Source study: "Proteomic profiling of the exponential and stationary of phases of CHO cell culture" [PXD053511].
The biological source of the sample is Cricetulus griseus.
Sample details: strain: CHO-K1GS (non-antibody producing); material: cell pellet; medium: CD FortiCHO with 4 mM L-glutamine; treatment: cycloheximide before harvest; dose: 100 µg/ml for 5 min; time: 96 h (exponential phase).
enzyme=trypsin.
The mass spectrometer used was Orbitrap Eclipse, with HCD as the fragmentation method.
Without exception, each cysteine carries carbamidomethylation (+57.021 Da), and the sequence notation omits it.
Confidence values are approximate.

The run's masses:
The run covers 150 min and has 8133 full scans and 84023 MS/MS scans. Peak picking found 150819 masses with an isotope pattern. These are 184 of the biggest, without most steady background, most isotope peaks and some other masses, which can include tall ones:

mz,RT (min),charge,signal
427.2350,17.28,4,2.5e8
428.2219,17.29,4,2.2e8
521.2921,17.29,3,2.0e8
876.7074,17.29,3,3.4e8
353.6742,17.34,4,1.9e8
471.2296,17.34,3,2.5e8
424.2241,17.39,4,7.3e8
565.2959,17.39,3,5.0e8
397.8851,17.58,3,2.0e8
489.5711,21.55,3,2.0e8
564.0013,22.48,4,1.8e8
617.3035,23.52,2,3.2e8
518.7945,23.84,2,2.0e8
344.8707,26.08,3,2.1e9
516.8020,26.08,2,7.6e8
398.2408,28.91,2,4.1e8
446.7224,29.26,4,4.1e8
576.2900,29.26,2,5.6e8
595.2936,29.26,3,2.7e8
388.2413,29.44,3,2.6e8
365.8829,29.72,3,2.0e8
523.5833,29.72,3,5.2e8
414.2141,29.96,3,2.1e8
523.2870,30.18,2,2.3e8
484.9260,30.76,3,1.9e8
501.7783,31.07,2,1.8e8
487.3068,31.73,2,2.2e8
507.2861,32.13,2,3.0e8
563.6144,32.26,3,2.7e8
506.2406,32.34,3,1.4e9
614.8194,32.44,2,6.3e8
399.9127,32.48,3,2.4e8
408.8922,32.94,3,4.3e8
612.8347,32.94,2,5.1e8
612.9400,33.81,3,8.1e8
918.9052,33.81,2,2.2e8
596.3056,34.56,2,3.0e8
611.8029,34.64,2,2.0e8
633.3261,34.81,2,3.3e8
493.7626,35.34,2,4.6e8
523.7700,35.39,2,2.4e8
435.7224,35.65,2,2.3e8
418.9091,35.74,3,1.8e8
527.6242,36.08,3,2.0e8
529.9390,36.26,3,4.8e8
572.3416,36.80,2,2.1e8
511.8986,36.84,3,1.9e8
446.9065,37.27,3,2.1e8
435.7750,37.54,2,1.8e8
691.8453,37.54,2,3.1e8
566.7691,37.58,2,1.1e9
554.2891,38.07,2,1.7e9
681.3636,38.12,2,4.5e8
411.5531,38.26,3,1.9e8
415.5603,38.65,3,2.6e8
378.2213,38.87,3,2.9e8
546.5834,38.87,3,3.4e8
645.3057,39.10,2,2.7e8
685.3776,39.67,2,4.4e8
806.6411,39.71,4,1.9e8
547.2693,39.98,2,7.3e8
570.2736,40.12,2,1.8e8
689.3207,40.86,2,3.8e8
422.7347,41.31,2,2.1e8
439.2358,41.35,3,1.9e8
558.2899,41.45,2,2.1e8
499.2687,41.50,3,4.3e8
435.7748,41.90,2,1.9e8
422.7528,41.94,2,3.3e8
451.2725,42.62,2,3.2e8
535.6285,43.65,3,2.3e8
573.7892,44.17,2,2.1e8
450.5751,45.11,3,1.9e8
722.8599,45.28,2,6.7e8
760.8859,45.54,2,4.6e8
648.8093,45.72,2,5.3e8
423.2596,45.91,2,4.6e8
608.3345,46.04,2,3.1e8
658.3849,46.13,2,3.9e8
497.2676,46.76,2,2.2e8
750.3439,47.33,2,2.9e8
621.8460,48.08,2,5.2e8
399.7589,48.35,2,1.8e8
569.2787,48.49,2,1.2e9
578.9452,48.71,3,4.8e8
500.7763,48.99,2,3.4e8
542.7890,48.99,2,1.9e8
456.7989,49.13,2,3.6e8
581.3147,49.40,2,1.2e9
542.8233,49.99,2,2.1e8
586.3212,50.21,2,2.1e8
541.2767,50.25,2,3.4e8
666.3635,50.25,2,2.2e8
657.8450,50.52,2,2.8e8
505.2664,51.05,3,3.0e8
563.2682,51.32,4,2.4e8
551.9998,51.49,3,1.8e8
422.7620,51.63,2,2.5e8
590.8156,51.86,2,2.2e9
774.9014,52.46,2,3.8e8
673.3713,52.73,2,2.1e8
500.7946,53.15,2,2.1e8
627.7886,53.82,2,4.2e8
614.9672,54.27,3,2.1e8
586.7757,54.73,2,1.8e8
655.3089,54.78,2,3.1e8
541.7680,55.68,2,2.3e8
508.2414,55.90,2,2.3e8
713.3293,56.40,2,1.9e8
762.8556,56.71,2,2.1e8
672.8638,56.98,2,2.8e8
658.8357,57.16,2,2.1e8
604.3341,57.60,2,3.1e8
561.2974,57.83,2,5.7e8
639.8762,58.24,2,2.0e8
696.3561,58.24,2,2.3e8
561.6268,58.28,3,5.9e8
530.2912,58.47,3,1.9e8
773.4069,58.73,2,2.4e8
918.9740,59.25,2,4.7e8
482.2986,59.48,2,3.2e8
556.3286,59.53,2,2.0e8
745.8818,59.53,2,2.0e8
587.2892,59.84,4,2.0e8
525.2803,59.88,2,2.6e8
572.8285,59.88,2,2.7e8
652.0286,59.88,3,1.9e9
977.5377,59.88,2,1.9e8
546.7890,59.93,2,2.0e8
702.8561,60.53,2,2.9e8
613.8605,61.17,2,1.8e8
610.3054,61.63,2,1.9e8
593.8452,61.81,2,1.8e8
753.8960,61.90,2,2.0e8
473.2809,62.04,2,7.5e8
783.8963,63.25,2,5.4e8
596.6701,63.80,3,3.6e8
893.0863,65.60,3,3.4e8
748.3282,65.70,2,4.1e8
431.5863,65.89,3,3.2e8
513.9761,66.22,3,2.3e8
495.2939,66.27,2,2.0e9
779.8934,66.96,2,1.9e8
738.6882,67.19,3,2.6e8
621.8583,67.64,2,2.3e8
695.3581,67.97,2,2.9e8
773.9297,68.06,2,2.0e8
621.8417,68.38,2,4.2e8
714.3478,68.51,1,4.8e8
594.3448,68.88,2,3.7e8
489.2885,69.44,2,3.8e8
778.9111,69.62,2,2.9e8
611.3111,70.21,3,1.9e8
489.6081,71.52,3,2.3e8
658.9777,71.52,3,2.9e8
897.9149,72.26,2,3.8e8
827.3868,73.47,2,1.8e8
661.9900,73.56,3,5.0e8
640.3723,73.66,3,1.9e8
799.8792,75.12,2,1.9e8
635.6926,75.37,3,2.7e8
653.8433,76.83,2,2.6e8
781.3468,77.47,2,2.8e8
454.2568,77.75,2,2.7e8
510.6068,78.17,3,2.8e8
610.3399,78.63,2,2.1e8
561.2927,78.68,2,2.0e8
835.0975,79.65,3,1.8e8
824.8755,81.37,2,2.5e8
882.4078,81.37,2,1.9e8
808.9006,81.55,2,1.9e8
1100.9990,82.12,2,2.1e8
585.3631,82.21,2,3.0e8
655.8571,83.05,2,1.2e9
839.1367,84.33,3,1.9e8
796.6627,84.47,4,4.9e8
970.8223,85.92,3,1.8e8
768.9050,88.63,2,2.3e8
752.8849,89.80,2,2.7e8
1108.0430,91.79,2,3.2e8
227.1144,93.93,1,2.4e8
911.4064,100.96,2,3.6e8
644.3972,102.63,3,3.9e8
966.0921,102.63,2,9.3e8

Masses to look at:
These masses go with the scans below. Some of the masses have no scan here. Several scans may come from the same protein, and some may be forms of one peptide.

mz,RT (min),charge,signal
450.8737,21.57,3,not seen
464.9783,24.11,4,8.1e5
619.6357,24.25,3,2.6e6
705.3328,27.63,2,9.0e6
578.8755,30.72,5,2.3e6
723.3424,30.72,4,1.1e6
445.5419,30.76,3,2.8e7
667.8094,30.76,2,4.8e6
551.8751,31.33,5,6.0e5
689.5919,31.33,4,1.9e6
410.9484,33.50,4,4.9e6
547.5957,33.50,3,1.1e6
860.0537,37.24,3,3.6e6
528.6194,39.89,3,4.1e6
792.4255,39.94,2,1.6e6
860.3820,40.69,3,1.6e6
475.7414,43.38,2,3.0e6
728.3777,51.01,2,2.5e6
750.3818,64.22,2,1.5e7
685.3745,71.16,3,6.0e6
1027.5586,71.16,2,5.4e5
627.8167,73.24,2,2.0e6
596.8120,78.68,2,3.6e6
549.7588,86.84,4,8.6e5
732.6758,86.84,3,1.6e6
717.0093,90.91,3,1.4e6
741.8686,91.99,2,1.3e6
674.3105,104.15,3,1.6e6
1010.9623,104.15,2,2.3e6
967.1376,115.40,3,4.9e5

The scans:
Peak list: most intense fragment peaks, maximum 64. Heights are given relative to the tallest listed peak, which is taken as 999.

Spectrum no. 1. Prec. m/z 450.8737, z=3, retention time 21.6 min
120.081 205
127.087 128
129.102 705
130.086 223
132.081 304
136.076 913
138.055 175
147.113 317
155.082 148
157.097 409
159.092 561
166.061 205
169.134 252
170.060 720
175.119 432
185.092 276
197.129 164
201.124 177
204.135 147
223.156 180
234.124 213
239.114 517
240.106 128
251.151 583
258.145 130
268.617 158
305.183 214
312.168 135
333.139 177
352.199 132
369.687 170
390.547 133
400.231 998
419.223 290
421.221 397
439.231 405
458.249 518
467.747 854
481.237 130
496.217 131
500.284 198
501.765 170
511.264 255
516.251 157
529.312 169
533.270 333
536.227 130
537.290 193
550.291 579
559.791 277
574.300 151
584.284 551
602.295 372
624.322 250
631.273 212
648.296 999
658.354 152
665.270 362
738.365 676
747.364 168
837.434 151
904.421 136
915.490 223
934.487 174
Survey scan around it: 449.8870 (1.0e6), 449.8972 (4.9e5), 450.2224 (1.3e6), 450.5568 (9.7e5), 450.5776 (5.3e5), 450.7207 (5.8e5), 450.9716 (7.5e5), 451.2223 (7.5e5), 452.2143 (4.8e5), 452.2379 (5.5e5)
Putative peptide: AM[+15.9949]EVDMEERPK
Confidence: likely, 65%
Other possibilities: AMEVDM[+15.9949]EERPK (long shot, 25%)
The site of the modification is ambiguous.
Annotated peaks, assuming the first: 147.113: y1, 529.312: y4, 658.354: y5, 904.421: y7, 129.102: y1-H2O, 130.086: y1-NH3, 631.273: y10-H2O++, 155.082: b2-CH4SO
Apparently also in the isolation window: HTLSYVDNNTGK/3 at m/z 450.22, with 204.135: y2, 239.114: b2, 305.183: y3, 352.199: b3, 419.223: y4, 439.231: b4, 533.270: y5, 602.295: b5, 648.296: y6, 747.364: y7

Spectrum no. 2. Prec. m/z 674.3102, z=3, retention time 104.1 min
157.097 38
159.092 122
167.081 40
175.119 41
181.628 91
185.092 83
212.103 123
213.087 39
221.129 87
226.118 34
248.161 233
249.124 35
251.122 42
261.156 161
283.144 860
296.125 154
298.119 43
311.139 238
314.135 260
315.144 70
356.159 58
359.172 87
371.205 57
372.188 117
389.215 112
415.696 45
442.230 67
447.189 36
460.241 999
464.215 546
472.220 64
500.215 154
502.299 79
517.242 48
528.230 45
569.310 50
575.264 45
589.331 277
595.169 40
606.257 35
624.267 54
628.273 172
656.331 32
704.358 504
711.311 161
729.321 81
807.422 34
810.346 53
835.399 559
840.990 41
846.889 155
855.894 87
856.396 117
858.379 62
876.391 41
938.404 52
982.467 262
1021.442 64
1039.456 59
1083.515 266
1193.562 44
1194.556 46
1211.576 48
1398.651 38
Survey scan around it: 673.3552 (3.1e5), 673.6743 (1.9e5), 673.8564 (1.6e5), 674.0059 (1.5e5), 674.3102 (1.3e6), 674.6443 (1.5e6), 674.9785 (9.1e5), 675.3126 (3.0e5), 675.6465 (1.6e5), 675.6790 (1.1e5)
Putative peptide: FYPSEWQTFMDSLQNK
Confidence: near certain, 99%
Annotated peaks: 261.156: y2, 389.215: y3, 502.299: y4, 589.331: y5, 704.358: y6, 835.399: y7, 982.467: y8, 1083.515: y9, 1211.576: y10, 855.894: y14++, 311.139: b2, 624.267: b5, 810.346: b6, 938.404: b7, 1039.456: b8, 371.205: y3-H2O, 372.188: y3-NH3, 1193.562: y10-H2O, 1194.556: y10-NH3, 846.889: y14-H2O++, 606.257: b5-H2O, 1021.442: b8-H2O, 283.144: a2, 157.097: int PS-CO, 167.081: int PS-H2O, 185.092: int PS, 221.129: int TF-CO, 249.124: int TF, 296.125: int PSE-H2O, 314.135: int PSE, 315.144: int WQ, 447.189: int MDSL, 500.215: int PSEW, 628.273: int PSEWQ, 729.321: int PSEWQT, 159.092: immonium W, 856.396: y14++ iso1

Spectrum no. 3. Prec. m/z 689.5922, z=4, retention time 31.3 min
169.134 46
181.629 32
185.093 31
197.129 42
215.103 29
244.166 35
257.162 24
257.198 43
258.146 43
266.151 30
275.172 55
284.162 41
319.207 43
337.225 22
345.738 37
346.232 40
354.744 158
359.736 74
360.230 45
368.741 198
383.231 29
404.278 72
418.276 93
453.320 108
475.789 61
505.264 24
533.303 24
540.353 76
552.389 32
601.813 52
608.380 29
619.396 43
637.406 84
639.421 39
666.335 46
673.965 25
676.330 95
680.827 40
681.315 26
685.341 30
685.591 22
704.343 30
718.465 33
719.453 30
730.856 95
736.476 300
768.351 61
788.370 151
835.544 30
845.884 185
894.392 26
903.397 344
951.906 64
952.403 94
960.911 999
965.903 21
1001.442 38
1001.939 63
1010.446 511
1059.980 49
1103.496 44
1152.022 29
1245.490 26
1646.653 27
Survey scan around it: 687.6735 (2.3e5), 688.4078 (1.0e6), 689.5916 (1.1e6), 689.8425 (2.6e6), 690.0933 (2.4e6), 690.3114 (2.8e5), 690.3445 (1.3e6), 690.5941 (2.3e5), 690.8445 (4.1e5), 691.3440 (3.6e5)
Putative peptide: KKPVPSVVDDDDEEERQIGNTEQK
Confidence: near certain, 99%
Annotated peaks: 275.172: y2, 505.264: y4, 676.330: y6, 601.813: y10++, 666.335: y11++, 730.856: y12++, 788.370: y13++, 845.884: y14++, 903.397: y15++, 960.911: y16++, 1010.446: y17++, 673.965: y17+++, 1059.980: y18++, 1103.496: y19++, 1152.022: y20++, 768.351: y20+++, 257.198: b2, 453.320: b4, 637.406: b6, 319.207: b6++, 736.476: b7, 368.741: b7++, 835.544: b8, 418.276: b8++, 475.789: b9++, 533.303: b10++, 257.162: y2-H2O, 258.146: y2-NH3, 894.392: y15-H2O++, 951.906: y16-H2O++, 952.403: y16-NH3++, 1001.442: y17-H2O++, 1001.939: y17-NH3++, 337.225: b3-NH3, 619.396: b6-H2O, 718.465: b7-H2O, 719.453: b7-NH3, 359.736: b7-H2O++, 360.230: b7-NH3++, 704.343: b13-NH3++, 685.341: parent-NH3++++, 169.134: int PV-CO, 185.093: int PS, 197.129: int PV, 215.103: int VD, 266.151: int VPS-H2O, 284.162: int VPS, 383.231: int VPSV, 685.591: parent-NH3++++ iso1

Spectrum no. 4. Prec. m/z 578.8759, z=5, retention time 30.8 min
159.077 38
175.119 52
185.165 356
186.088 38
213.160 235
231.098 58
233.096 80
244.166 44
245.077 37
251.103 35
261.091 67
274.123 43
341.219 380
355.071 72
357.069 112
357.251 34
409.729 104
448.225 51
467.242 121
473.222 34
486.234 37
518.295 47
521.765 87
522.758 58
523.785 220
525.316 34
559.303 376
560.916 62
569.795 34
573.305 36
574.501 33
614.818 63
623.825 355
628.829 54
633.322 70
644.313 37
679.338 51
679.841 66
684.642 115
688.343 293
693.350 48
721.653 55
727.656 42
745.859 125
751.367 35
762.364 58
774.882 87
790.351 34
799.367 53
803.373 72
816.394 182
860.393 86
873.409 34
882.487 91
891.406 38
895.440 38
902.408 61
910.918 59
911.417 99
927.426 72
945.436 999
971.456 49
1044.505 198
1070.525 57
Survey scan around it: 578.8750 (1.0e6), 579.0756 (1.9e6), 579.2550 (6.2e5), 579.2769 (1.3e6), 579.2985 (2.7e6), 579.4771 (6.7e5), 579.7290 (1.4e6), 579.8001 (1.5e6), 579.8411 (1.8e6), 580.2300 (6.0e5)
Putative peptide: ASNGSARPETVTNDDEEALDEETKRR
Confidence: near certain, 99%
Annotated peaks: 175.119: y1, 409.729: y6++, 467.242: y7++, 523.785: y8++, 559.303: y9++, 623.825: y10++, 688.343: y11++, 745.859: y12++, 803.373: y13++, 860.393: y14++, 910.918: y15++, 873.409: y23+++, 159.077: b2, 644.313: b7, 971.456: b10, 486.234: b10++, 1070.525: b11, 614.818: y10-H2O++, 679.338: y11-H2O++, 902.408: y15-NH3++, 679.841: y11-H2O++ iso1, 911.417: y15++ iso1
Apparently also in the isolation window: IVEQDTMPPK/2 at m/z 579.30, with 213.160: b2, 244.166: y2, 341.219: y3, 573.305: y5, 816.394: y7, 945.436: y8, 1044.505: y9

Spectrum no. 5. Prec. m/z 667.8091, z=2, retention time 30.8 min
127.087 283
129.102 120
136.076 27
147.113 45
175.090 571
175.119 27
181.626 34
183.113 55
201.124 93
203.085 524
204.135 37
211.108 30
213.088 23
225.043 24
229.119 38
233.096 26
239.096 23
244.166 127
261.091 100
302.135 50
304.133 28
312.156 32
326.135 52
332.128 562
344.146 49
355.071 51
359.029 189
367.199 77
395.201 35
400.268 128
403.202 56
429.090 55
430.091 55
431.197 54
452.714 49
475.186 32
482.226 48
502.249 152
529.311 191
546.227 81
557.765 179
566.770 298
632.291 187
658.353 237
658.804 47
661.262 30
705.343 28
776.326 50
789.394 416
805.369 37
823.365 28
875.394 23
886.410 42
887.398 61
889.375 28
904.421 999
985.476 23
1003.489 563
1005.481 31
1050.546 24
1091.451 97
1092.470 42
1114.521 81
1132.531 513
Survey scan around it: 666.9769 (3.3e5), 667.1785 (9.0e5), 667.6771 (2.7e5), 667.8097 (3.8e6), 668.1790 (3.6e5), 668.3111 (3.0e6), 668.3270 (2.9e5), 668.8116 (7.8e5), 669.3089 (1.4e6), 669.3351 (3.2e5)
Putative peptide: AMEVDMEERPK
Confidence: near certain, 99%
Annotated peaks: 147.113: y1, 244.166: y2, 400.268: y3, 529.311: y4, 658.353: y5, 789.394: y6, 395.201: y6++, 904.421: y7, 452.714: y7++, 1003.489: y8, 502.249: y8++, 1132.531: y9, 566.770: y9++, 632.291: y10++, 203.085: b2, 332.128: b3, 431.197: b4, 546.227: b5, 1091.451: b9, 129.102: y1-H2O, 886.410: y7-H2O, 887.398: y7-NH3, 985.476: y8-H2O, 1114.521: y9-H2O, 557.765: y9-H2O++, 175.090: a2, 304.133: a3, 403.202: a4, 658.804: parent-H2O++, 201.124: int EV-CO, 211.108: int EV-H2O, 229.119: int EV, 233.096: int ME-CO, 261.091: int ME, 326.135: int EVD-H2O, 344.146: int EVD, 475.186: int MEVD

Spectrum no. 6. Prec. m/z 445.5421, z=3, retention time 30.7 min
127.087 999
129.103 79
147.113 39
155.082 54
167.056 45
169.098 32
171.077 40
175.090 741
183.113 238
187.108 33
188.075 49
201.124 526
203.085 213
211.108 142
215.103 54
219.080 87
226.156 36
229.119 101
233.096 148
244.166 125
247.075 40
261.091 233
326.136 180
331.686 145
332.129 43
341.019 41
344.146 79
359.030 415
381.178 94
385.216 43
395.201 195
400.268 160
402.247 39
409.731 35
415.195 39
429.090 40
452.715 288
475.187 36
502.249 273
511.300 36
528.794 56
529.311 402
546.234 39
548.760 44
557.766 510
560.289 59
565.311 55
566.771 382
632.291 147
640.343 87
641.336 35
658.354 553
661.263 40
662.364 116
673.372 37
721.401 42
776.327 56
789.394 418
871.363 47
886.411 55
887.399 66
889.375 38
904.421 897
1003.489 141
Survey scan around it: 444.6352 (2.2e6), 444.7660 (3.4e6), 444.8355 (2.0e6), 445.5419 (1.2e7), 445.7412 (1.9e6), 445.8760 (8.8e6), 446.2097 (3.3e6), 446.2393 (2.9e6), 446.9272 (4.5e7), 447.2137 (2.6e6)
The same neutral mass as scan 5, at another charge and at about the same time. The peaks in common include that scan's y6, y6++, y7, y7++, y8, y8++, y9++ and y10++.
Putative peptide: AMEVDMEERPK
Confidence: near certain, 99%
Annotated peaks: 147.113: y1, 244.166: y2, 400.268: y3, 529.311: y4, 658.354: y5, 789.394: y6, 395.201: y6++, 904.421: y7, 452.715: y7++, 1003.489: y8, 502.249: y8++, 566.771: y9++, 632.291: y10++, 203.085: b2, 332.129: b3, 546.234: b9++, 129.103: y1-H2O, 226.156: y2-H2O, 511.300: y4-H2O, 640.343: y5-H2O, 886.411: y7-H2O, 887.399: y7-NH3, 557.766: y9-H2O++, 175.090: a2, 187.108: int VD-CO, 201.124: int EV-CO, 211.108: int EV-H2O, 215.103: int VD, 219.080: int DM-CO, 229.119: int EV, 233.096: int ME-CO, 247.075: int DM, 261.091: int ME, 326.136: int EVD-H2O, 344.146: int EVD, 415.195: int EER, 475.187: int MEVD

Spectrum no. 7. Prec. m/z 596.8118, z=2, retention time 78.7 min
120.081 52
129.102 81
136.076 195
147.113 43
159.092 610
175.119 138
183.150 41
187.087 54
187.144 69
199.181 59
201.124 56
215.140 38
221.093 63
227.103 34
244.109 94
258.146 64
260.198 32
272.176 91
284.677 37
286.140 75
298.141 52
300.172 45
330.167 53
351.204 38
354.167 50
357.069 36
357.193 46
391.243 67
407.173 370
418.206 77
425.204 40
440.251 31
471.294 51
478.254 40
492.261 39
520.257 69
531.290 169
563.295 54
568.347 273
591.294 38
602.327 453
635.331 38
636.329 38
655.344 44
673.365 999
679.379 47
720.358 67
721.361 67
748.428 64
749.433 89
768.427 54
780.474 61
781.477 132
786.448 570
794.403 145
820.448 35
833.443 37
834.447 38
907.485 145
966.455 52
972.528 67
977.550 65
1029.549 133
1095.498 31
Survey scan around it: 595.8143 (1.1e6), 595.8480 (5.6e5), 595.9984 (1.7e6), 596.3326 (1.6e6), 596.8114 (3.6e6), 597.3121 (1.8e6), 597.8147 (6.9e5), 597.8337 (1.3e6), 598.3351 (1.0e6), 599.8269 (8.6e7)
Putative peptide: YGWLAALQDR
Confidence: near certain, 99%
Annotated peaks: 175.119: y1, 418.206: y3, 531.290: y4, 602.327: y5, 673.365: y6, 786.448: y7, 972.528: y8, 1029.549: y9, 221.093: b2, 407.173: b3, 520.257: b4, 591.294: b5, 478.254: y8-NH3++, 492.261: a4, 563.295: a5, 244.109: int GW, 272.176: int WL-CO, 300.172: int WL, 357.193: int GWL, 136.076: immonium Y, 159.092: immonium W
Apparently also in the isolation window: SKFDELIASNLPPNLK/3 at m/z 596.00, with 147.113: y1, 260.198: y2, 471.294: y4, 568.347: y5, 720.358: b6, 833.443: b7

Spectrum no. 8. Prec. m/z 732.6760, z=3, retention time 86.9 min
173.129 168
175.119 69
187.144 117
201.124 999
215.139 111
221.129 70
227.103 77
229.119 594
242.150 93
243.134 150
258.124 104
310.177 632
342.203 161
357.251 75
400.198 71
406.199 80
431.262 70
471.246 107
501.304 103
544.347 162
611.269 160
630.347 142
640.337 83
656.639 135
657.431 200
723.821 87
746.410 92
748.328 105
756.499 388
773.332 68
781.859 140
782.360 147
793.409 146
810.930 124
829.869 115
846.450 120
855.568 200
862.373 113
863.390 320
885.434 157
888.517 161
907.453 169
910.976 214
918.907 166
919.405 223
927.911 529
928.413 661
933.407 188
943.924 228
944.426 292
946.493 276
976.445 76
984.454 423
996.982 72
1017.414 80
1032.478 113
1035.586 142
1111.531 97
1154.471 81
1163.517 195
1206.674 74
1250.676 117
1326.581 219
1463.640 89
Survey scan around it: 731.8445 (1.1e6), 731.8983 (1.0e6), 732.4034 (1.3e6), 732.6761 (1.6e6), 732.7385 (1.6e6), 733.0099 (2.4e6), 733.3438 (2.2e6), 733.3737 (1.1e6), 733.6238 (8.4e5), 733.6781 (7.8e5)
Putative peptide: DLIEYVHYMVANHGEDYK
Confidence: near certain, 99%
Annotated peaks: 310.177: y2, 611.269: y5, 748.328: y6, 862.373: y7, 933.407: y8, 1032.478: y9, 1163.517: y10, 1326.581: y11, 1463.640: y12, 781.859: y13++, 863.390: y14++, 927.911: y15++, 984.454: y16++, 656.639: y16+++, 229.119: b2, 342.203: b3, 471.246: b4, 943.924: b16++, 918.907: y15-H2O++, 919.405: y15-NH3++, 201.124: a2, 215.139: int IE-CO, 243.134: int IE, 400.198: int YVH, 406.199: int IEY, 782.360: y13++ iso1, 928.413: y15++ iso1, 944.426: b16++ iso1

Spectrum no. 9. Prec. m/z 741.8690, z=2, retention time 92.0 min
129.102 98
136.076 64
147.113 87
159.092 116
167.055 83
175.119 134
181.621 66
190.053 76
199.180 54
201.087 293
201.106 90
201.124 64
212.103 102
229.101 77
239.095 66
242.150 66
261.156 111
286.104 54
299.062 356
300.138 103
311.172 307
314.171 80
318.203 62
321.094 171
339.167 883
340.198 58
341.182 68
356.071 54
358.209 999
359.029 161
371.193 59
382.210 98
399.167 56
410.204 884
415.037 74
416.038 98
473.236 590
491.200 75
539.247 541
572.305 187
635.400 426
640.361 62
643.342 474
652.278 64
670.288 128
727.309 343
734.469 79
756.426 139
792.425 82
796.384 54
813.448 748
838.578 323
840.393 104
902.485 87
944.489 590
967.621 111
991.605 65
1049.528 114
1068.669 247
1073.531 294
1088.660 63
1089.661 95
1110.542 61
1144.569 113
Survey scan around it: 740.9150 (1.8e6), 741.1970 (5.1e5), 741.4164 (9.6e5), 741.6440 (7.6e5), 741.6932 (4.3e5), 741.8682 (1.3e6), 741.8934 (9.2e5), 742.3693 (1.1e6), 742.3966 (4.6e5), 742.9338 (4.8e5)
Putative peptide: [-17.0265]-QNLAEMGLAVDPNK
Confidence: near certain, 99%
Annotated peaks: 147.113: y1, 261.156: y2, 358.209: y3, 473.236: y4, 572.305: y5, 643.342: y6, 756.426: y7, 813.448: y8, 944.489: y9, 1073.531: y10, 1144.569: y11, 339.167: b3, 410.204: b4, 539.247: b5, 670.288: b6, 727.309: b7, 840.393: b8, 129.102: y1-H2O, 340.198: y3-H2O, 341.182: y3-NH3, 652.278: b6-H2O, 311.172: a3, 382.210: a4, 201.087: int AE, 212.103: int PN, 242.150: int GLA, 314.171: int LAE

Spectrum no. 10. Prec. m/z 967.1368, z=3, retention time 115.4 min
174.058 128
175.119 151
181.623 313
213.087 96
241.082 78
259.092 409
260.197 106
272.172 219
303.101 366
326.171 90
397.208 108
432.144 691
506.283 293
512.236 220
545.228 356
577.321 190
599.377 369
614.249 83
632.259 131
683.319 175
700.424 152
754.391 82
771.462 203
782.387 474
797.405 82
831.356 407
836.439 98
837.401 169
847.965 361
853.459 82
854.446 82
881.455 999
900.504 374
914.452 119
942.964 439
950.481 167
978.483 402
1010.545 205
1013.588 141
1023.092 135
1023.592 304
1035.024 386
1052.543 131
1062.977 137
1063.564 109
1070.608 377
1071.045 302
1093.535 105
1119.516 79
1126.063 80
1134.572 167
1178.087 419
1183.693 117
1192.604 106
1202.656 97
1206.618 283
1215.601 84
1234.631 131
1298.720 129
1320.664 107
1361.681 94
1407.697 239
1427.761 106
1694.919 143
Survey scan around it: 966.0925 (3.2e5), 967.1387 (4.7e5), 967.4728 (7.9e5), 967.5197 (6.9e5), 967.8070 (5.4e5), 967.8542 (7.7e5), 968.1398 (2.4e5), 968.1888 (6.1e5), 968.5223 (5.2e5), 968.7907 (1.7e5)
Putative peptide: [+42.0106]-MEELSQALAGSFSVSQELNSTAAPHPR
Confidence: near certain, 99%
Annotated peaks: 175.119: y1, 272.172: y2, 506.283: y4, 577.321: y5, 836.439: y8, 950.481: y9, 1063.564: y10, 1192.604: y11, 1320.664: y12, 1407.697: y13, 797.405: y15++, 914.452: y17++, 942.964: y18++, 978.483: y19++, 1035.024: y20++, 1134.572: y22++, 1178.087: y23++, 1234.631: y24++, 174.058: b1, 303.101: b2, 432.144: b3, 545.228: b4, 632.259: b5, 831.356: b7, 1126.063: y22-NH3++, 614.249: b5-H2O, 241.082: int EE-H2O, 259.092: int EE
Apparently also in the isolation window: MHISDVVVPDLPGLEDLGIEATPLELK/3 at m/z 967.52, with 260.197: y2, 599.377: y5, 683.319: b6, 700.424: y6, 771.462: y7, 782.387: b7, 881.455: b8, 900.504: y8, 1013.588: y9, 1070.608: y10, 1093.535: b10, 1183.693: y11, 1206.618: b11, 1298.720: y12, 1427.761: y13, 1694.919: y16

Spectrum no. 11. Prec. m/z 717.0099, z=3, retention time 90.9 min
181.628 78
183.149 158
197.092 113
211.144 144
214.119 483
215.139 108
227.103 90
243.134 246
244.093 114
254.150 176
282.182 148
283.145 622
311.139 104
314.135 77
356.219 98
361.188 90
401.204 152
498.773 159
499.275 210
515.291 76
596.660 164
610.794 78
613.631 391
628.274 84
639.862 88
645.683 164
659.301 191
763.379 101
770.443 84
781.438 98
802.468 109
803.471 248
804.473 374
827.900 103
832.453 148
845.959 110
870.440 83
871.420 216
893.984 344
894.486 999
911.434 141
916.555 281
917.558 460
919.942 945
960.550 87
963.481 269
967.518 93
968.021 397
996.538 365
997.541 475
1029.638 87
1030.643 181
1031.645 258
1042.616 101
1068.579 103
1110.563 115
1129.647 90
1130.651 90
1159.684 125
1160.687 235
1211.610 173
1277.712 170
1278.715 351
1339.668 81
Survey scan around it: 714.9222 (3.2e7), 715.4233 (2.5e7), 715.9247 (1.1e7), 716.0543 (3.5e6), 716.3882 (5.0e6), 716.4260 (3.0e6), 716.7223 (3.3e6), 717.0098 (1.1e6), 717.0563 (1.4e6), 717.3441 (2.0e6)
Against scan 2, the neutral mass is about 128.10 Da heavier. The peaks in common include scan 2's b2. Shifted by that mass, divided by the ion's charge: scan 2's y6 to 832.453 (y7 here), y8 to 1110.563 (y9 here), y9 to 1211.610 (y10 here), y10 to 1339.668 (y11 here), y14++ to 919.942 (y15++ here).
Putative peptide: FYPSEWQTFMDSLQNKK
Confidence: near certain, 99%
Annotated peaks: 832.453: y7, 1110.563: y9, 1211.610: y10, 1339.668: y11, 763.379: y12++, 827.900: y13++, 871.420: y14++, 919.942: y15++, 613.631: y15+++, 311.139: b2, 911.434: y15-NH3++, 283.145: a2, 314.135: int PSE, 628.274: int PSEWQ
Apparently also in the isolation window: NETSLNPLPLAPEEGNPLLK/3 at m/z 716.05, with 244.093: b2, 659.301: b6, 770.443: y7, 996.538: y9, 1277.712: y12

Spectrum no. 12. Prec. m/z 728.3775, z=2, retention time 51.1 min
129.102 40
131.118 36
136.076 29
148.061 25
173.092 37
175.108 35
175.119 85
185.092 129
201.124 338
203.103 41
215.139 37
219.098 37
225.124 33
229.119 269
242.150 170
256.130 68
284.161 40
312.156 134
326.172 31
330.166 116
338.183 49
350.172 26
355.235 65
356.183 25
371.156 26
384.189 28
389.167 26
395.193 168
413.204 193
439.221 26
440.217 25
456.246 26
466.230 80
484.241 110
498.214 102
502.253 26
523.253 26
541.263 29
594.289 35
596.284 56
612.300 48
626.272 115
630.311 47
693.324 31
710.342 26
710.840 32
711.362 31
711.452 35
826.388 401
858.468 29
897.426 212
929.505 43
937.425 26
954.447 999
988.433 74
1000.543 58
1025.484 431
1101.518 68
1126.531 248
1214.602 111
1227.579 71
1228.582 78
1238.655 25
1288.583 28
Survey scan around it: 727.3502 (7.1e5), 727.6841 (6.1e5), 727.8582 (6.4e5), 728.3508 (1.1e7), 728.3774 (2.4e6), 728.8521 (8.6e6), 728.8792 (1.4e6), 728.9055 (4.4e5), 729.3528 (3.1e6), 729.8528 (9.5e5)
Putative peptide: LQLLSRPQDGEAE
Confidence: very likely, 90%
Annotated peaks: 148.061: y1, 219.098: y2, 988.433: y9, 1101.518: y10, 1214.602: y11, 242.150: b2, 355.235: b3, 711.452: b6, 225.124: b2-NH3

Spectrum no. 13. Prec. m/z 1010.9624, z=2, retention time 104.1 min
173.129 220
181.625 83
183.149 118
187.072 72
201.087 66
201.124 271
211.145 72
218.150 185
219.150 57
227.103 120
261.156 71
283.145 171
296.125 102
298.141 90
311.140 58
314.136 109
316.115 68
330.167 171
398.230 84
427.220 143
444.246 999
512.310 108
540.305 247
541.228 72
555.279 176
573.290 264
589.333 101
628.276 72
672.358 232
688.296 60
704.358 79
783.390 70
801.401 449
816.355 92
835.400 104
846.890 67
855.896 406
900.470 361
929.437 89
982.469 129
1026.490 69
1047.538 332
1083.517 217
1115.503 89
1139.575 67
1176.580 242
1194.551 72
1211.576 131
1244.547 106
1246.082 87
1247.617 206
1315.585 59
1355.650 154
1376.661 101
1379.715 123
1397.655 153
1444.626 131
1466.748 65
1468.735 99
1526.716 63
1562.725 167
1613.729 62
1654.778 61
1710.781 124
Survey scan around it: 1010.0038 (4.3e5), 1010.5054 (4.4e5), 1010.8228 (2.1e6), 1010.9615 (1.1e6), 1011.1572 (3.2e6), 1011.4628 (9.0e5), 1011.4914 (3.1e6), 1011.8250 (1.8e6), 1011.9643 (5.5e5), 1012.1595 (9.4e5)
The same neutral mass as scan 2, at another charge and at about the same time. The peaks in common include that scan's y2, y5, y6, y7, y8, y9, y10 and y14++.
Putative peptide: FYPSEWQTFMDSLQNK
Confidence: near certain, 99%
Annotated peaks: 261.156: y2, 589.333: y5, 704.358: y6, 835.400: y7, 982.469: y8, 1083.517: y9, 1211.576: y10, 1397.655: y11, 1613.729: y13, 1710.781: y14, 855.896: y14++, 311.140: b2, 1194.551: y10-NH3, 846.890: y14-H2O++, 283.145: a2, 296.125: int PSE-H2O, 314.136: int PSE, 628.276: int PSEWQ
Apparently also in the isolation window: SLEPLPSSGPDFGALGEEAEFVEVEPEAK/3 at m/z 1010.83, with 201.124: b2, 218.150: y2, 330.167: b3, 427.220: b4, 444.246: y4, 540.305: b5, 573.290: y5, 672.358: y6, 801.401: y7, 900.470: y8, 1047.538: y9, 1176.580: y10, 1247.617: y11, 1355.650: b14, 1376.661: y12, 1468.735: b15, 1562.725: y14

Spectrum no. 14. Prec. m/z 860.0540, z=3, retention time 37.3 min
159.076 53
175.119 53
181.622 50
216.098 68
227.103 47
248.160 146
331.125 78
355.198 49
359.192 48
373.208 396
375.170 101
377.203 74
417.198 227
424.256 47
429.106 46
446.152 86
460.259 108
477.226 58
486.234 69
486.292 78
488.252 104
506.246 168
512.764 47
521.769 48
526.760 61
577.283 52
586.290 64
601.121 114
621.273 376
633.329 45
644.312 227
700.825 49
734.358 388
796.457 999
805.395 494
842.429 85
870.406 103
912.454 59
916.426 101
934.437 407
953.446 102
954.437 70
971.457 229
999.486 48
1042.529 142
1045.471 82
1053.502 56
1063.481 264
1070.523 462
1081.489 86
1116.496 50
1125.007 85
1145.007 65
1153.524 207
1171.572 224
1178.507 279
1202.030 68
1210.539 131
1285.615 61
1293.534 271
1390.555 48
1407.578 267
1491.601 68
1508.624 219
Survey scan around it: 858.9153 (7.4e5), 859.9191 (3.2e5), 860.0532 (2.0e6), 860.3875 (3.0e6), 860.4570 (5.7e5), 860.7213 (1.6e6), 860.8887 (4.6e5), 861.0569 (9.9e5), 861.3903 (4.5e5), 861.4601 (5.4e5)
Compared with scan 4, this peptide measures about 312.20 Da lighter. The peaks in common include scan 4's b2, b7, b10, b10++ and b11.
Putative peptide: ASNGSARPETVTNDDEEALDEETK
Confidence: near certain, 99%
Annotated peaks: 248.160: y2, 377.203: y3, 506.246: y4, 621.273: y5, 734.358: y6, 805.395: y7, 934.437: y8, 1063.481: y9, 1178.507: y10, 1293.534: y11, 1407.578: y12, 1508.624: y13, 1081.489: y19++, 1125.007: y20++, 1153.524: y21++, 1210.539: y22++, 159.076: b2, 644.312: b7, 870.406: b9, 971.457: b10, 486.234: b10++, 1070.523: b11, 1171.572: b12, 586.290: b12++, 1285.615: b13, 700.825: b14++, 359.192: y3-H2O, 916.426: y8-H2O, 1045.471: y9-H2O, 1390.555: y12-NH3, 1491.601: y13-NH3, 1116.496: y20-NH3++, 1145.007: y21-NH3++, 1202.030: y22-NH3++, 953.446: b10-H2O, 954.437: b10-NH3, 477.226: b10-H2O++, 1053.502: b11-NH3, 526.760: b11-H2O++, 577.283: b12-H2O++, 1042.529: a11, 216.098: int TN, 227.103: int PE, 331.125: int TND, 446.152: int TNDD

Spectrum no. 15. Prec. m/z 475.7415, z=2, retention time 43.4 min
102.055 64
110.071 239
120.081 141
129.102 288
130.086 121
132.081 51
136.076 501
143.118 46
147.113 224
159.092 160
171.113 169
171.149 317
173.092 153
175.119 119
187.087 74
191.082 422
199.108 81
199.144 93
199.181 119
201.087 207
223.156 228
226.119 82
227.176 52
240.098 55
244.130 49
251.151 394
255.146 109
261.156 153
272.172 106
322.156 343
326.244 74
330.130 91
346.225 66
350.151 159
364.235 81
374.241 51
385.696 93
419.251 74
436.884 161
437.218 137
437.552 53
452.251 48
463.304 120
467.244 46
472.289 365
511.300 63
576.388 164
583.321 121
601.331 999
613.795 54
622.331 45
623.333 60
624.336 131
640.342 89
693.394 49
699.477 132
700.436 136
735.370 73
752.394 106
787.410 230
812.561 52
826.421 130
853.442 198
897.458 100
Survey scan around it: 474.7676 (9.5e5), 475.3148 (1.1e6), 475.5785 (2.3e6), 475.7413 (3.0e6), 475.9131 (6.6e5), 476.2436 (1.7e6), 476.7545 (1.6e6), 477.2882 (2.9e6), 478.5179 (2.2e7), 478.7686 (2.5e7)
Putative peptide: YWETVPR
Confidence: near certain, 99%
Annotated peaks: 175.119: y1, 272.172: y2, 472.289: y4, 601.331: y5, 787.410: y6, 350.151: b2, 255.146: y2-NH3, 583.321: y5-H2O, 385.696: y6-NH3++, 322.156: a2, 102.055: immonium E, 136.076: immonium Y, 159.092: immonium W
Apparently also in the isolation window: HLIVLINK/2 at m/z 475.31, with 147.113: y1, 251.151: b2, 261.156: y2, 364.235: b3, 374.241: y3, 463.304: b4, 576.388: b5, 699.477: y6, 812.561: y7

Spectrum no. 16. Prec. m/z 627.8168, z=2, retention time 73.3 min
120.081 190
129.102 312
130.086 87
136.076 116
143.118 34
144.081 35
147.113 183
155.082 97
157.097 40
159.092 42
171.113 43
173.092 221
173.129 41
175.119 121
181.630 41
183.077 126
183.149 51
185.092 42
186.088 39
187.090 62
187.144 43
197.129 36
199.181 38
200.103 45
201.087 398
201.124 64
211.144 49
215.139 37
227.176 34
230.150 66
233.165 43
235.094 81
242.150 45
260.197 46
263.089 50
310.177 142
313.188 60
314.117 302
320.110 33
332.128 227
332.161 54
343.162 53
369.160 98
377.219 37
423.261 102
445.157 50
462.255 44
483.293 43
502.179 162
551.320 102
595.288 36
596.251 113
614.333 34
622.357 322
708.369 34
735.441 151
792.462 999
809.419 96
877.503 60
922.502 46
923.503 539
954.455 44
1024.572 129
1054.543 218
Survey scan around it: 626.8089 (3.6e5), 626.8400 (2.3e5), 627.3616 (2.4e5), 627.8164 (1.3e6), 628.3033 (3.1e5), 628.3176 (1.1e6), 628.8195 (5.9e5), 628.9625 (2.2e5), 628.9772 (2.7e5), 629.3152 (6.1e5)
Putative peptide: EAMMGLAQIYK
Confidence: toss-up, 50%
Other possibilities: EAMMGLAQLYK (toss-up, 50%)
Mass alone cannot separate the I and L versions.
Annotated peaks, assuming the first: 147.113: y1, 310.177: y2, 423.261: y3, 551.320: y4, 622.357: y5, 735.441: y6, 792.462: y7, 923.503: y8, 462.255: y8++, 1054.543: y9, 201.087: b2, 332.128: b3, 129.102: y1-H2O, 130.086: y1-NH3, 183.077: b2-H2O, 314.117: b3-H2O, 445.157: b4-H2O, 502.179: b5-H2O, 173.092: a2, 143.118: int GL-CO, 171.113: int GL, 200.103: int AQ, 235.094: int MM-CO, 242.150: int QI, 263.089: int MM, 313.188: int LAQ, 320.110: int MMG, 136.076: immonium Y

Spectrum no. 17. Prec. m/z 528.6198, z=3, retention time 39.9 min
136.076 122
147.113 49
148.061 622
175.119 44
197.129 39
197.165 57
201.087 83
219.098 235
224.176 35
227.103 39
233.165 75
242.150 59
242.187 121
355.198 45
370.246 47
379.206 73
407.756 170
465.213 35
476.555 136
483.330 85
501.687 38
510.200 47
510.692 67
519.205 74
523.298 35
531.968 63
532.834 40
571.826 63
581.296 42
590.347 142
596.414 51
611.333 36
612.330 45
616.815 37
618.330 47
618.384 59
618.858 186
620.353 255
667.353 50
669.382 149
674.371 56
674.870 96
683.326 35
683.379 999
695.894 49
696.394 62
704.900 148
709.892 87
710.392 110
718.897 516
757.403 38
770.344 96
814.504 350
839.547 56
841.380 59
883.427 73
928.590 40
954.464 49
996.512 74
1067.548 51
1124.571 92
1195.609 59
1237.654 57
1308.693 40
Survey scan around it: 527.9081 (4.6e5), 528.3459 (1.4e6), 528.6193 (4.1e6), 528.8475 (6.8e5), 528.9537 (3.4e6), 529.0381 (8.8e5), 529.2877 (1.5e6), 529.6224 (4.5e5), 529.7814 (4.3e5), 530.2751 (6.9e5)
Relative to scan 12, the neutral mass is about 128.10 Da heavier. The peaks in common include that scan's y1 and y2. Shifted by that mass: that scan's b2 to 370.246 (b3 here), b3 to 483.330 (b4 here), b6 to 839.547 (b7 here).
Putative peptide: KLQLLSRPQDGEAE
Confidence: near certain, 99%
Annotated peaks: 148.061: y1, 219.098: y2, 242.187: b2, 370.246: b3, 483.330: b4, 596.414: b5, 839.547: b7, 532.834: b9++, 590.347: b10++, 618.858: b11++, 683.379: b12++, 718.897: b13++, 201.087: y2-H2O, 224.176: b2-H2O, 233.165: b4-H2O++, 674.371: b12-H2O++, 674.870: b12-NH3++, 709.892: b13-H2O++, 242.150: int LQ, 710.392: b13-H2O++ iso1

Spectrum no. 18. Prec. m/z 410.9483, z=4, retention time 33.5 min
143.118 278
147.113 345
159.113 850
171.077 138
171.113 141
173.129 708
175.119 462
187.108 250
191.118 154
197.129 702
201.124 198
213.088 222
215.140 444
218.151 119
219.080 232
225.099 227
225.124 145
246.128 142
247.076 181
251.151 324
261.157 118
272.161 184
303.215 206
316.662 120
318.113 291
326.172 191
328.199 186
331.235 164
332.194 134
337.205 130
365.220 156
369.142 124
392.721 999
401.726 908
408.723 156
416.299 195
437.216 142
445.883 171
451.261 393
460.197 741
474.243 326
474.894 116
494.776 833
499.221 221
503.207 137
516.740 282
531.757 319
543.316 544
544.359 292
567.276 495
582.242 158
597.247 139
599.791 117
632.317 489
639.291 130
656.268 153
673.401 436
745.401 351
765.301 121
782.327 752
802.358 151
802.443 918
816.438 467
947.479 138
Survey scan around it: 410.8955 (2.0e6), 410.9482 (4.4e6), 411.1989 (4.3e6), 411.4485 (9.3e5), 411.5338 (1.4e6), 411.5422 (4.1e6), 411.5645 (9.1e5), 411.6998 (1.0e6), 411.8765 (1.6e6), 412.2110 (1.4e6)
Putative peptide: FASHCLMNHPDLAK
Confidence: very likely, 90%
Annotated peaks: 147.113: y1, 218.151: y2, 331.235: y3, 543.316: y5, 272.161: y5++, 599.791: y10++, 445.883: y11+++, 474.894: y12+++, 201.124: y2-NH3, 191.118: a2
Apparently also in the isolation window: VADMALHYANK/3 at m/z 411.54, with 171.113: b2, 261.157: y2, 332.194: y3, 632.317: y5, 745.401: y6, 816.438: y7, 947.479: y8

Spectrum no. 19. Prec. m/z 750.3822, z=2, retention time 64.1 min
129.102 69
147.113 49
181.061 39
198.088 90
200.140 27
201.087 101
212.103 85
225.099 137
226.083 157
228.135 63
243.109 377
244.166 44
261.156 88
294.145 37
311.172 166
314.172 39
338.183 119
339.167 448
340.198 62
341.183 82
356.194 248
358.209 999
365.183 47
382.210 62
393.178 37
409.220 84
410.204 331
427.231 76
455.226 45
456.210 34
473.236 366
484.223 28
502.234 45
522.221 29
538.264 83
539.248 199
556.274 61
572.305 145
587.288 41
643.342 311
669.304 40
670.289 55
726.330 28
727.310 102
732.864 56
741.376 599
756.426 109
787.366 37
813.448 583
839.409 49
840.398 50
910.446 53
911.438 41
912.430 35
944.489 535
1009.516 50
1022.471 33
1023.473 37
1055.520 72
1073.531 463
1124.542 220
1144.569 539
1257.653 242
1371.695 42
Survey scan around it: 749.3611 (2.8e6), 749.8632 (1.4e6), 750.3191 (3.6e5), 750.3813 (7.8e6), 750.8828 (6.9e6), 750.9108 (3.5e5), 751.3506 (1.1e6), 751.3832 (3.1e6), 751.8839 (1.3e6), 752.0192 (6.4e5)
Compared with scan 9, the neutral mass is about 17.03 Da heavier. Shared peaks include scan 9's y4, y5, y6, y7, y8, y9, y10 and y11. Shifted by that mass: scan 9's b3 to 356.194, b4 to 427.231, b5 to 556.274.
Putative peptide: QNLAEMGLAVDPNK
Confidence: near certain, 99%
Annotated peaks: 147.113: y1, 261.156: y2, 358.209: y3, 473.236: y4, 572.305: y5, 643.342: y6, 756.426: y7, 813.448: y8, 944.489: y9, 1073.531: y10, 1144.569: y11, 1257.653: y12, 1371.695: y13, 243.109: b2, 356.194: b3, 427.231: b4, 556.274: b5, 129.102: y1-H2O, 340.198: y3-H2O, 341.183: y3-NH3, 455.226: y4-H2O, 456.210: y4-NH3, 1055.520: y10-H2O, 225.099: b2-H2O, 226.083: b2-NH3, 338.183: b3-H2O, 339.167: b3-NH3, 409.220: b4-H2O, 410.204: b4-NH3, 538.264: b5-H2O, 539.248: b5-NH3, 669.304: b6-H2O, 670.289: b6-NH3, 726.330: b7-H2O, 727.310: b7-NH3, 839.409: b8-H2O, 840.398: b8-NH3, 910.446: b9-H2O, 911.438: b9-NH3, 1009.516: b10-H2O, 1124.542: b11-H2O, 741.376: parent-H2O++, 200.140: int NL-CO, 201.087: int AE, 212.103: int PN, 228.135: int NL, 314.172: int LAE

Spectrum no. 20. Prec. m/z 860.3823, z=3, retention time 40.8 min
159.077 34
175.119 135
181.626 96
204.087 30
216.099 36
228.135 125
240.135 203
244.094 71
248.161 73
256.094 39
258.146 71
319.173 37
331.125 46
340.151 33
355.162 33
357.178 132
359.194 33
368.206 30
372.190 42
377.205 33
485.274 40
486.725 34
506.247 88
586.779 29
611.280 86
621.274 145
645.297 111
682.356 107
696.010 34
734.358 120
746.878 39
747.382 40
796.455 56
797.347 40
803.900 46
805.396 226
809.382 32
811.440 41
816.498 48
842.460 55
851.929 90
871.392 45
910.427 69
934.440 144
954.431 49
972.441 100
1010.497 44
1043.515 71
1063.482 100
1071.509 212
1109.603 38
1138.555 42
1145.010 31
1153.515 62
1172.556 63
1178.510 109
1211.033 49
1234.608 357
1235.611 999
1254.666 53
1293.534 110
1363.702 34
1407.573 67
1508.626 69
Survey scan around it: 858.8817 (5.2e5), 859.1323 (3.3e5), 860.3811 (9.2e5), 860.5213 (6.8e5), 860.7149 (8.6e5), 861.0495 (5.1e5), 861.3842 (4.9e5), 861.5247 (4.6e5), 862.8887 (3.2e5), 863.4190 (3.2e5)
Compared with scan 14, this peptide measures about 0.98 Da heavier. The peaks in common include scan 14's y7, y8, y9, y10, y11, y12, y13 and y21++. Moved by the same mass, divided by the ion's charge: that scan's b7 to 645.297, b9 to 871.392, b10 to 972.441, b10++ to 486.725, b11 to 1071.509.
Putative peptide: ASN[+0.9840]GSARPETVTNDDEEALDEETK
Confidence: very likely, 90%
Annotated peaks: 248.161: y2, 377.205: y3, 506.247: y4, 621.274: y5, 734.358: y6, 805.396: y7, 934.440: y8, 1063.482: y9, 1178.510: y10, 1293.534: y11, 1407.573: y12, 1508.626: y13, 1153.515: y21++, 1211.033: y22++, 159.077: b2, 331.125: b4, 645.297: b7, 871.392: b9, 972.441: b10, 486.725: b10++, 1071.509: b11, 1172.556: b12, 586.779: b12++, 359.194: y3-H2O, 1145.010: y21-NH3++, 256.094: b3-H2O, 954.431: b10-H2O, 1043.515: a11, 216.099: int GSA

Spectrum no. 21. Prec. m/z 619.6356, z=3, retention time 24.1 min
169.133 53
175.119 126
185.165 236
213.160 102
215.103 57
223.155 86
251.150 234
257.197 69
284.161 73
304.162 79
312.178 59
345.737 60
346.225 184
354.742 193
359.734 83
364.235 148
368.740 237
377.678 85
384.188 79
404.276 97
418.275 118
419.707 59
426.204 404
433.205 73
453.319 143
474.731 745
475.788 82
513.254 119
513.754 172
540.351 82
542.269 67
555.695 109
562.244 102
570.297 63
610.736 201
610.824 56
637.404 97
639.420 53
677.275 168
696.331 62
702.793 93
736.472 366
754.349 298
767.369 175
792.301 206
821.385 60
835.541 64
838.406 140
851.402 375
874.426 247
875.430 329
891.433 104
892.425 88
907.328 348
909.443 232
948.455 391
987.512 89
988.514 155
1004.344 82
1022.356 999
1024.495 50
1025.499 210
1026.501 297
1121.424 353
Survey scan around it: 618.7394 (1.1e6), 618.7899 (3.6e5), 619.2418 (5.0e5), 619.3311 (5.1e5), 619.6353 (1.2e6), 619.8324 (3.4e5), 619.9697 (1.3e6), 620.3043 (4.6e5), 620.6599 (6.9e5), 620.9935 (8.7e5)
Against scan 3, this peptide measures about 898.45 Da lighter. Shared peaks include that scan's b2, b4, b6, b7, b7++, b8, b8++ and b9++. Moved by the same mass, divided by the ion's charge: that scan's y20++ to 702.793 (y12++ here).
Putative peptide: KKPVPSVVDDDDEEER
Confidence: near certain, 99%
Annotated peaks: 175.119: y1, 304.162: y2, 433.205: y3, 562.244: y4, 677.275: y5, 792.301: y6, 907.328: y7, 1022.356: y8, 1121.424: y9, 702.793: y12++, 257.197: b2, 453.319: b4, 637.404: b6, 736.472: b7, 368.740: b7++, 835.541: b8, 418.275: b8++, 475.788: b9++, 1004.344: y8-H2O, 359.734: b7-H2O++, 284.161: int VPS

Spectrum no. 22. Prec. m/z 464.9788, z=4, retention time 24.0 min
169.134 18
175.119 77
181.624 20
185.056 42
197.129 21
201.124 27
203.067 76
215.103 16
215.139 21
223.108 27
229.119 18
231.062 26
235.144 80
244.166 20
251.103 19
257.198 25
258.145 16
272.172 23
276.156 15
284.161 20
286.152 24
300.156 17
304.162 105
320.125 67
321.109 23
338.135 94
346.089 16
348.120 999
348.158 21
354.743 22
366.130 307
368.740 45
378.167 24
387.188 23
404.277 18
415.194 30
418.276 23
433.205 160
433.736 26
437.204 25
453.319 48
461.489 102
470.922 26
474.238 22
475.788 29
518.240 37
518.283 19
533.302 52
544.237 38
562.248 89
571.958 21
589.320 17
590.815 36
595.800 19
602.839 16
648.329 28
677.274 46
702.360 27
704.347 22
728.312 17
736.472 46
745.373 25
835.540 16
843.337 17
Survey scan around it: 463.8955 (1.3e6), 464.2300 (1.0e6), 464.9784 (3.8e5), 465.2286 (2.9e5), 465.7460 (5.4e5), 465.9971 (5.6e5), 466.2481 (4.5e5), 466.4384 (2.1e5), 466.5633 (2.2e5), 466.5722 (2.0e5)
Same neutral mass as scan 21, at another charge and at about the same time. The peaks in common include that scan's b8, b8++, b9++, y1, y2, y3, y4 and y5.
Putative peptide: KKPVPSVVDDDDEEER
Confidence: near certain, 99%
Annotated peaks: 175.119: y1, 304.162: y2, 433.205: y3, 562.248: y4, 677.274: y5, 257.198: b2, 453.319: b4, 736.472: b7, 368.740: b7++, 835.540: b8, 418.276: b8++, 475.788: b9++, 533.302: b10++, 590.815: b11++, 648.329: b12++, 286.152: y2-H2O, 415.194: y3-H2O, 544.237: y4-H2O, 284.161: int VPS, 346.089: int DDD

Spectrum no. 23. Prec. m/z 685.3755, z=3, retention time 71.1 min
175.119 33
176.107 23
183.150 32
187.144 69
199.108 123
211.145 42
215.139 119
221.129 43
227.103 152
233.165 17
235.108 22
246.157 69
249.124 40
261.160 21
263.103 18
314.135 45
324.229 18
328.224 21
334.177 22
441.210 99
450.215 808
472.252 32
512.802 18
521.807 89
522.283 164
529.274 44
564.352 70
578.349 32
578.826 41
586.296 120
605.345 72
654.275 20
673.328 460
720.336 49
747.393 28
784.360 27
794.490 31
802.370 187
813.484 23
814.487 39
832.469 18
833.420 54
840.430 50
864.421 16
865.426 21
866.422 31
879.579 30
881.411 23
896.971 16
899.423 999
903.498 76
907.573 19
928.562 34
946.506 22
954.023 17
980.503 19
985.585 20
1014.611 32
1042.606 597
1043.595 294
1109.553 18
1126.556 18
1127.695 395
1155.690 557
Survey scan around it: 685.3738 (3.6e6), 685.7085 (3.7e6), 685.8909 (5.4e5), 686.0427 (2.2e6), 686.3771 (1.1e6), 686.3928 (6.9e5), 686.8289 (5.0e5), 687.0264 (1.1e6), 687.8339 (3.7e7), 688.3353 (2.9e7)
Putative peptide: FTSLRPLLGGIPESGGPEAR
Confidence: near certain, 99%
Annotated peaks: 175.119: y1, 246.157: y2, 472.252: y4, 529.274: y5, 586.296: y6, 673.328: y7, 802.370: y8, 899.423: y9, 450.215: y9++, 1126.556: y12, 903.498: y18++, 954.023: y19++, 249.124: b2, 605.345: b5, 928.562: b8, 985.585: b9, 1042.606: b10, 521.807: b10++, 1155.690: b11, 578.349: b11++, 784.360: y8-H2O, 881.411: y9-H2O, 441.210: y9-H2O++, 512.802: b10-H2O++, 221.129: a2, 1014.611: a10, 1127.695: a11, 183.150: int PL-CO, 199.108: int PE-CO, 211.145: int PL, 227.103: int PE, 314.135: int PES, 324.229: int PLL

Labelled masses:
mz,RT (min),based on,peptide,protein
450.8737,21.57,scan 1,AM[+15.9949]EVDMEERPK (site uncertain),Nop16
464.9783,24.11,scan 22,KKPVPSVVDDDDEEER,Sister chromatid cohesion protein PDS5-like B (G3HM82)
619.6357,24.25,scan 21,KKPVPSVVDDDDEEER,Sister chromatid cohesion protein PDS5-like B (G3HM82)
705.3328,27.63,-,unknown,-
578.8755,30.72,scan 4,ASNGSARPETVTNDDEEALDEETKRR,RNA-binding protein 25 (G3HNF0)
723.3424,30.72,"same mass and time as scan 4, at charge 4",ASNGSARPETVTNDDEEALDEETKRR,RNA-binding protein 25 (G3HNF0)
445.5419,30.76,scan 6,AMEVDMEERPK,Nop16
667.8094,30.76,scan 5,AMEVDMEERPK,Nop16
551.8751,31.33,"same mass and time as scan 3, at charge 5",KKPVPSVVDDDDEEERQIGNTEQK,Sister chromatid cohesion protein PDS5-like B (G3HM82)
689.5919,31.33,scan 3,KKPVPSVVDDDDEEERQIGNTEQK,Sister chromatid cohesion protein PDS5-like B (G3HM82)
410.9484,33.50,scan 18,FASHCLMNHPDLAK,Sister chromatid cohesion protein PDS5-like B (G3HM82)
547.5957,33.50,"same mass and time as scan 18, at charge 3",FASHCLMNHPDLAK,Sister chromatid cohesion protein PDS5-like B (G3HM82)
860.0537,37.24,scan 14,ASNGSARPETVTNDDEEALDEETK,RNA-binding protein 25 (G3HNF0)
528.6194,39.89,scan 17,KLQLLSRPQDGEAE,Nrm
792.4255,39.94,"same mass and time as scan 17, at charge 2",KLQLLSRPQDGEAE,Nrm
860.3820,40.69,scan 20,ASN[+0.9840]GSARPETVTNDDEEALDEETK,RNA-binding protein 25 (G3HNF0)
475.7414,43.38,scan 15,YWETVPR,Nrm
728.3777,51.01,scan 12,LQLLSRPQDGEAE,Nrm
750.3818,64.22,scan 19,QNLAEMGLAVDPNK,Nop16
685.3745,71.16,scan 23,FTSLRPLLGGIPESGGPEAR,Nrm
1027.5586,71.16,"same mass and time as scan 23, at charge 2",FTSLRPLLGGIPESGGPEAR,Nrm
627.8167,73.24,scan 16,EAMMGLAQIYK (I or L uncertain),Sister chromatid cohesion protein PDS5-like B (G3HM82)
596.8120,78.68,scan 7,YGWLAALQDR,Nrm
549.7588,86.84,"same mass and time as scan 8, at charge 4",DLIEYVHYMVANHGEDYK,Nop16
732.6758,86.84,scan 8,DLIEYVHYMVANHGEDYK,Nop16
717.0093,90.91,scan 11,FYPSEWQTFMDSLQNKK,Nop16
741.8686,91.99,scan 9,[-17.0265]-QNLAEMGLAVDPNK,Nop16
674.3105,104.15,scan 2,FYPSEWQTFMDSLQNK,Nop16
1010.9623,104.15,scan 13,FYPSEWQTFMDSLQNK,Nop16
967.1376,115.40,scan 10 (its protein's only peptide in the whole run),[+42.0106]-MEELSQALAGSFSVSQELNSTAAPHPR,Snupn (rests on one peptide)

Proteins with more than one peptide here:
- Scans 1, 2, 5, 6, 8, 9, 11, 13 and 19: 5 peptides of Nucleolar protein 16 (Nop16, G3H196). These scans cover residues 51-64, 75-85, 114-131 and 158-174 of its 178 residues.
- Scans 3, 16, 18, 21 and 22: 4 peptides of Sister chromatid cohesion protein PDS5-like B (I79_011831, G3HM82). These scans cover residues 306-319, 377-387 and 1287-1310 of its 1418 residues.
- Scans 4, 14 and 20: 2 peptides of RNA-binding protein 25 (I79_012288, G3HNF0). These scans cover residues 259-284 of its 920 residues.
- Scans 7, 12, 15, 17 and 23: 5 peptides of Nurim (Nrm, G3HQQ1). These scans cover residues 28-57, 115-121 and 249-262 of its 262 residues.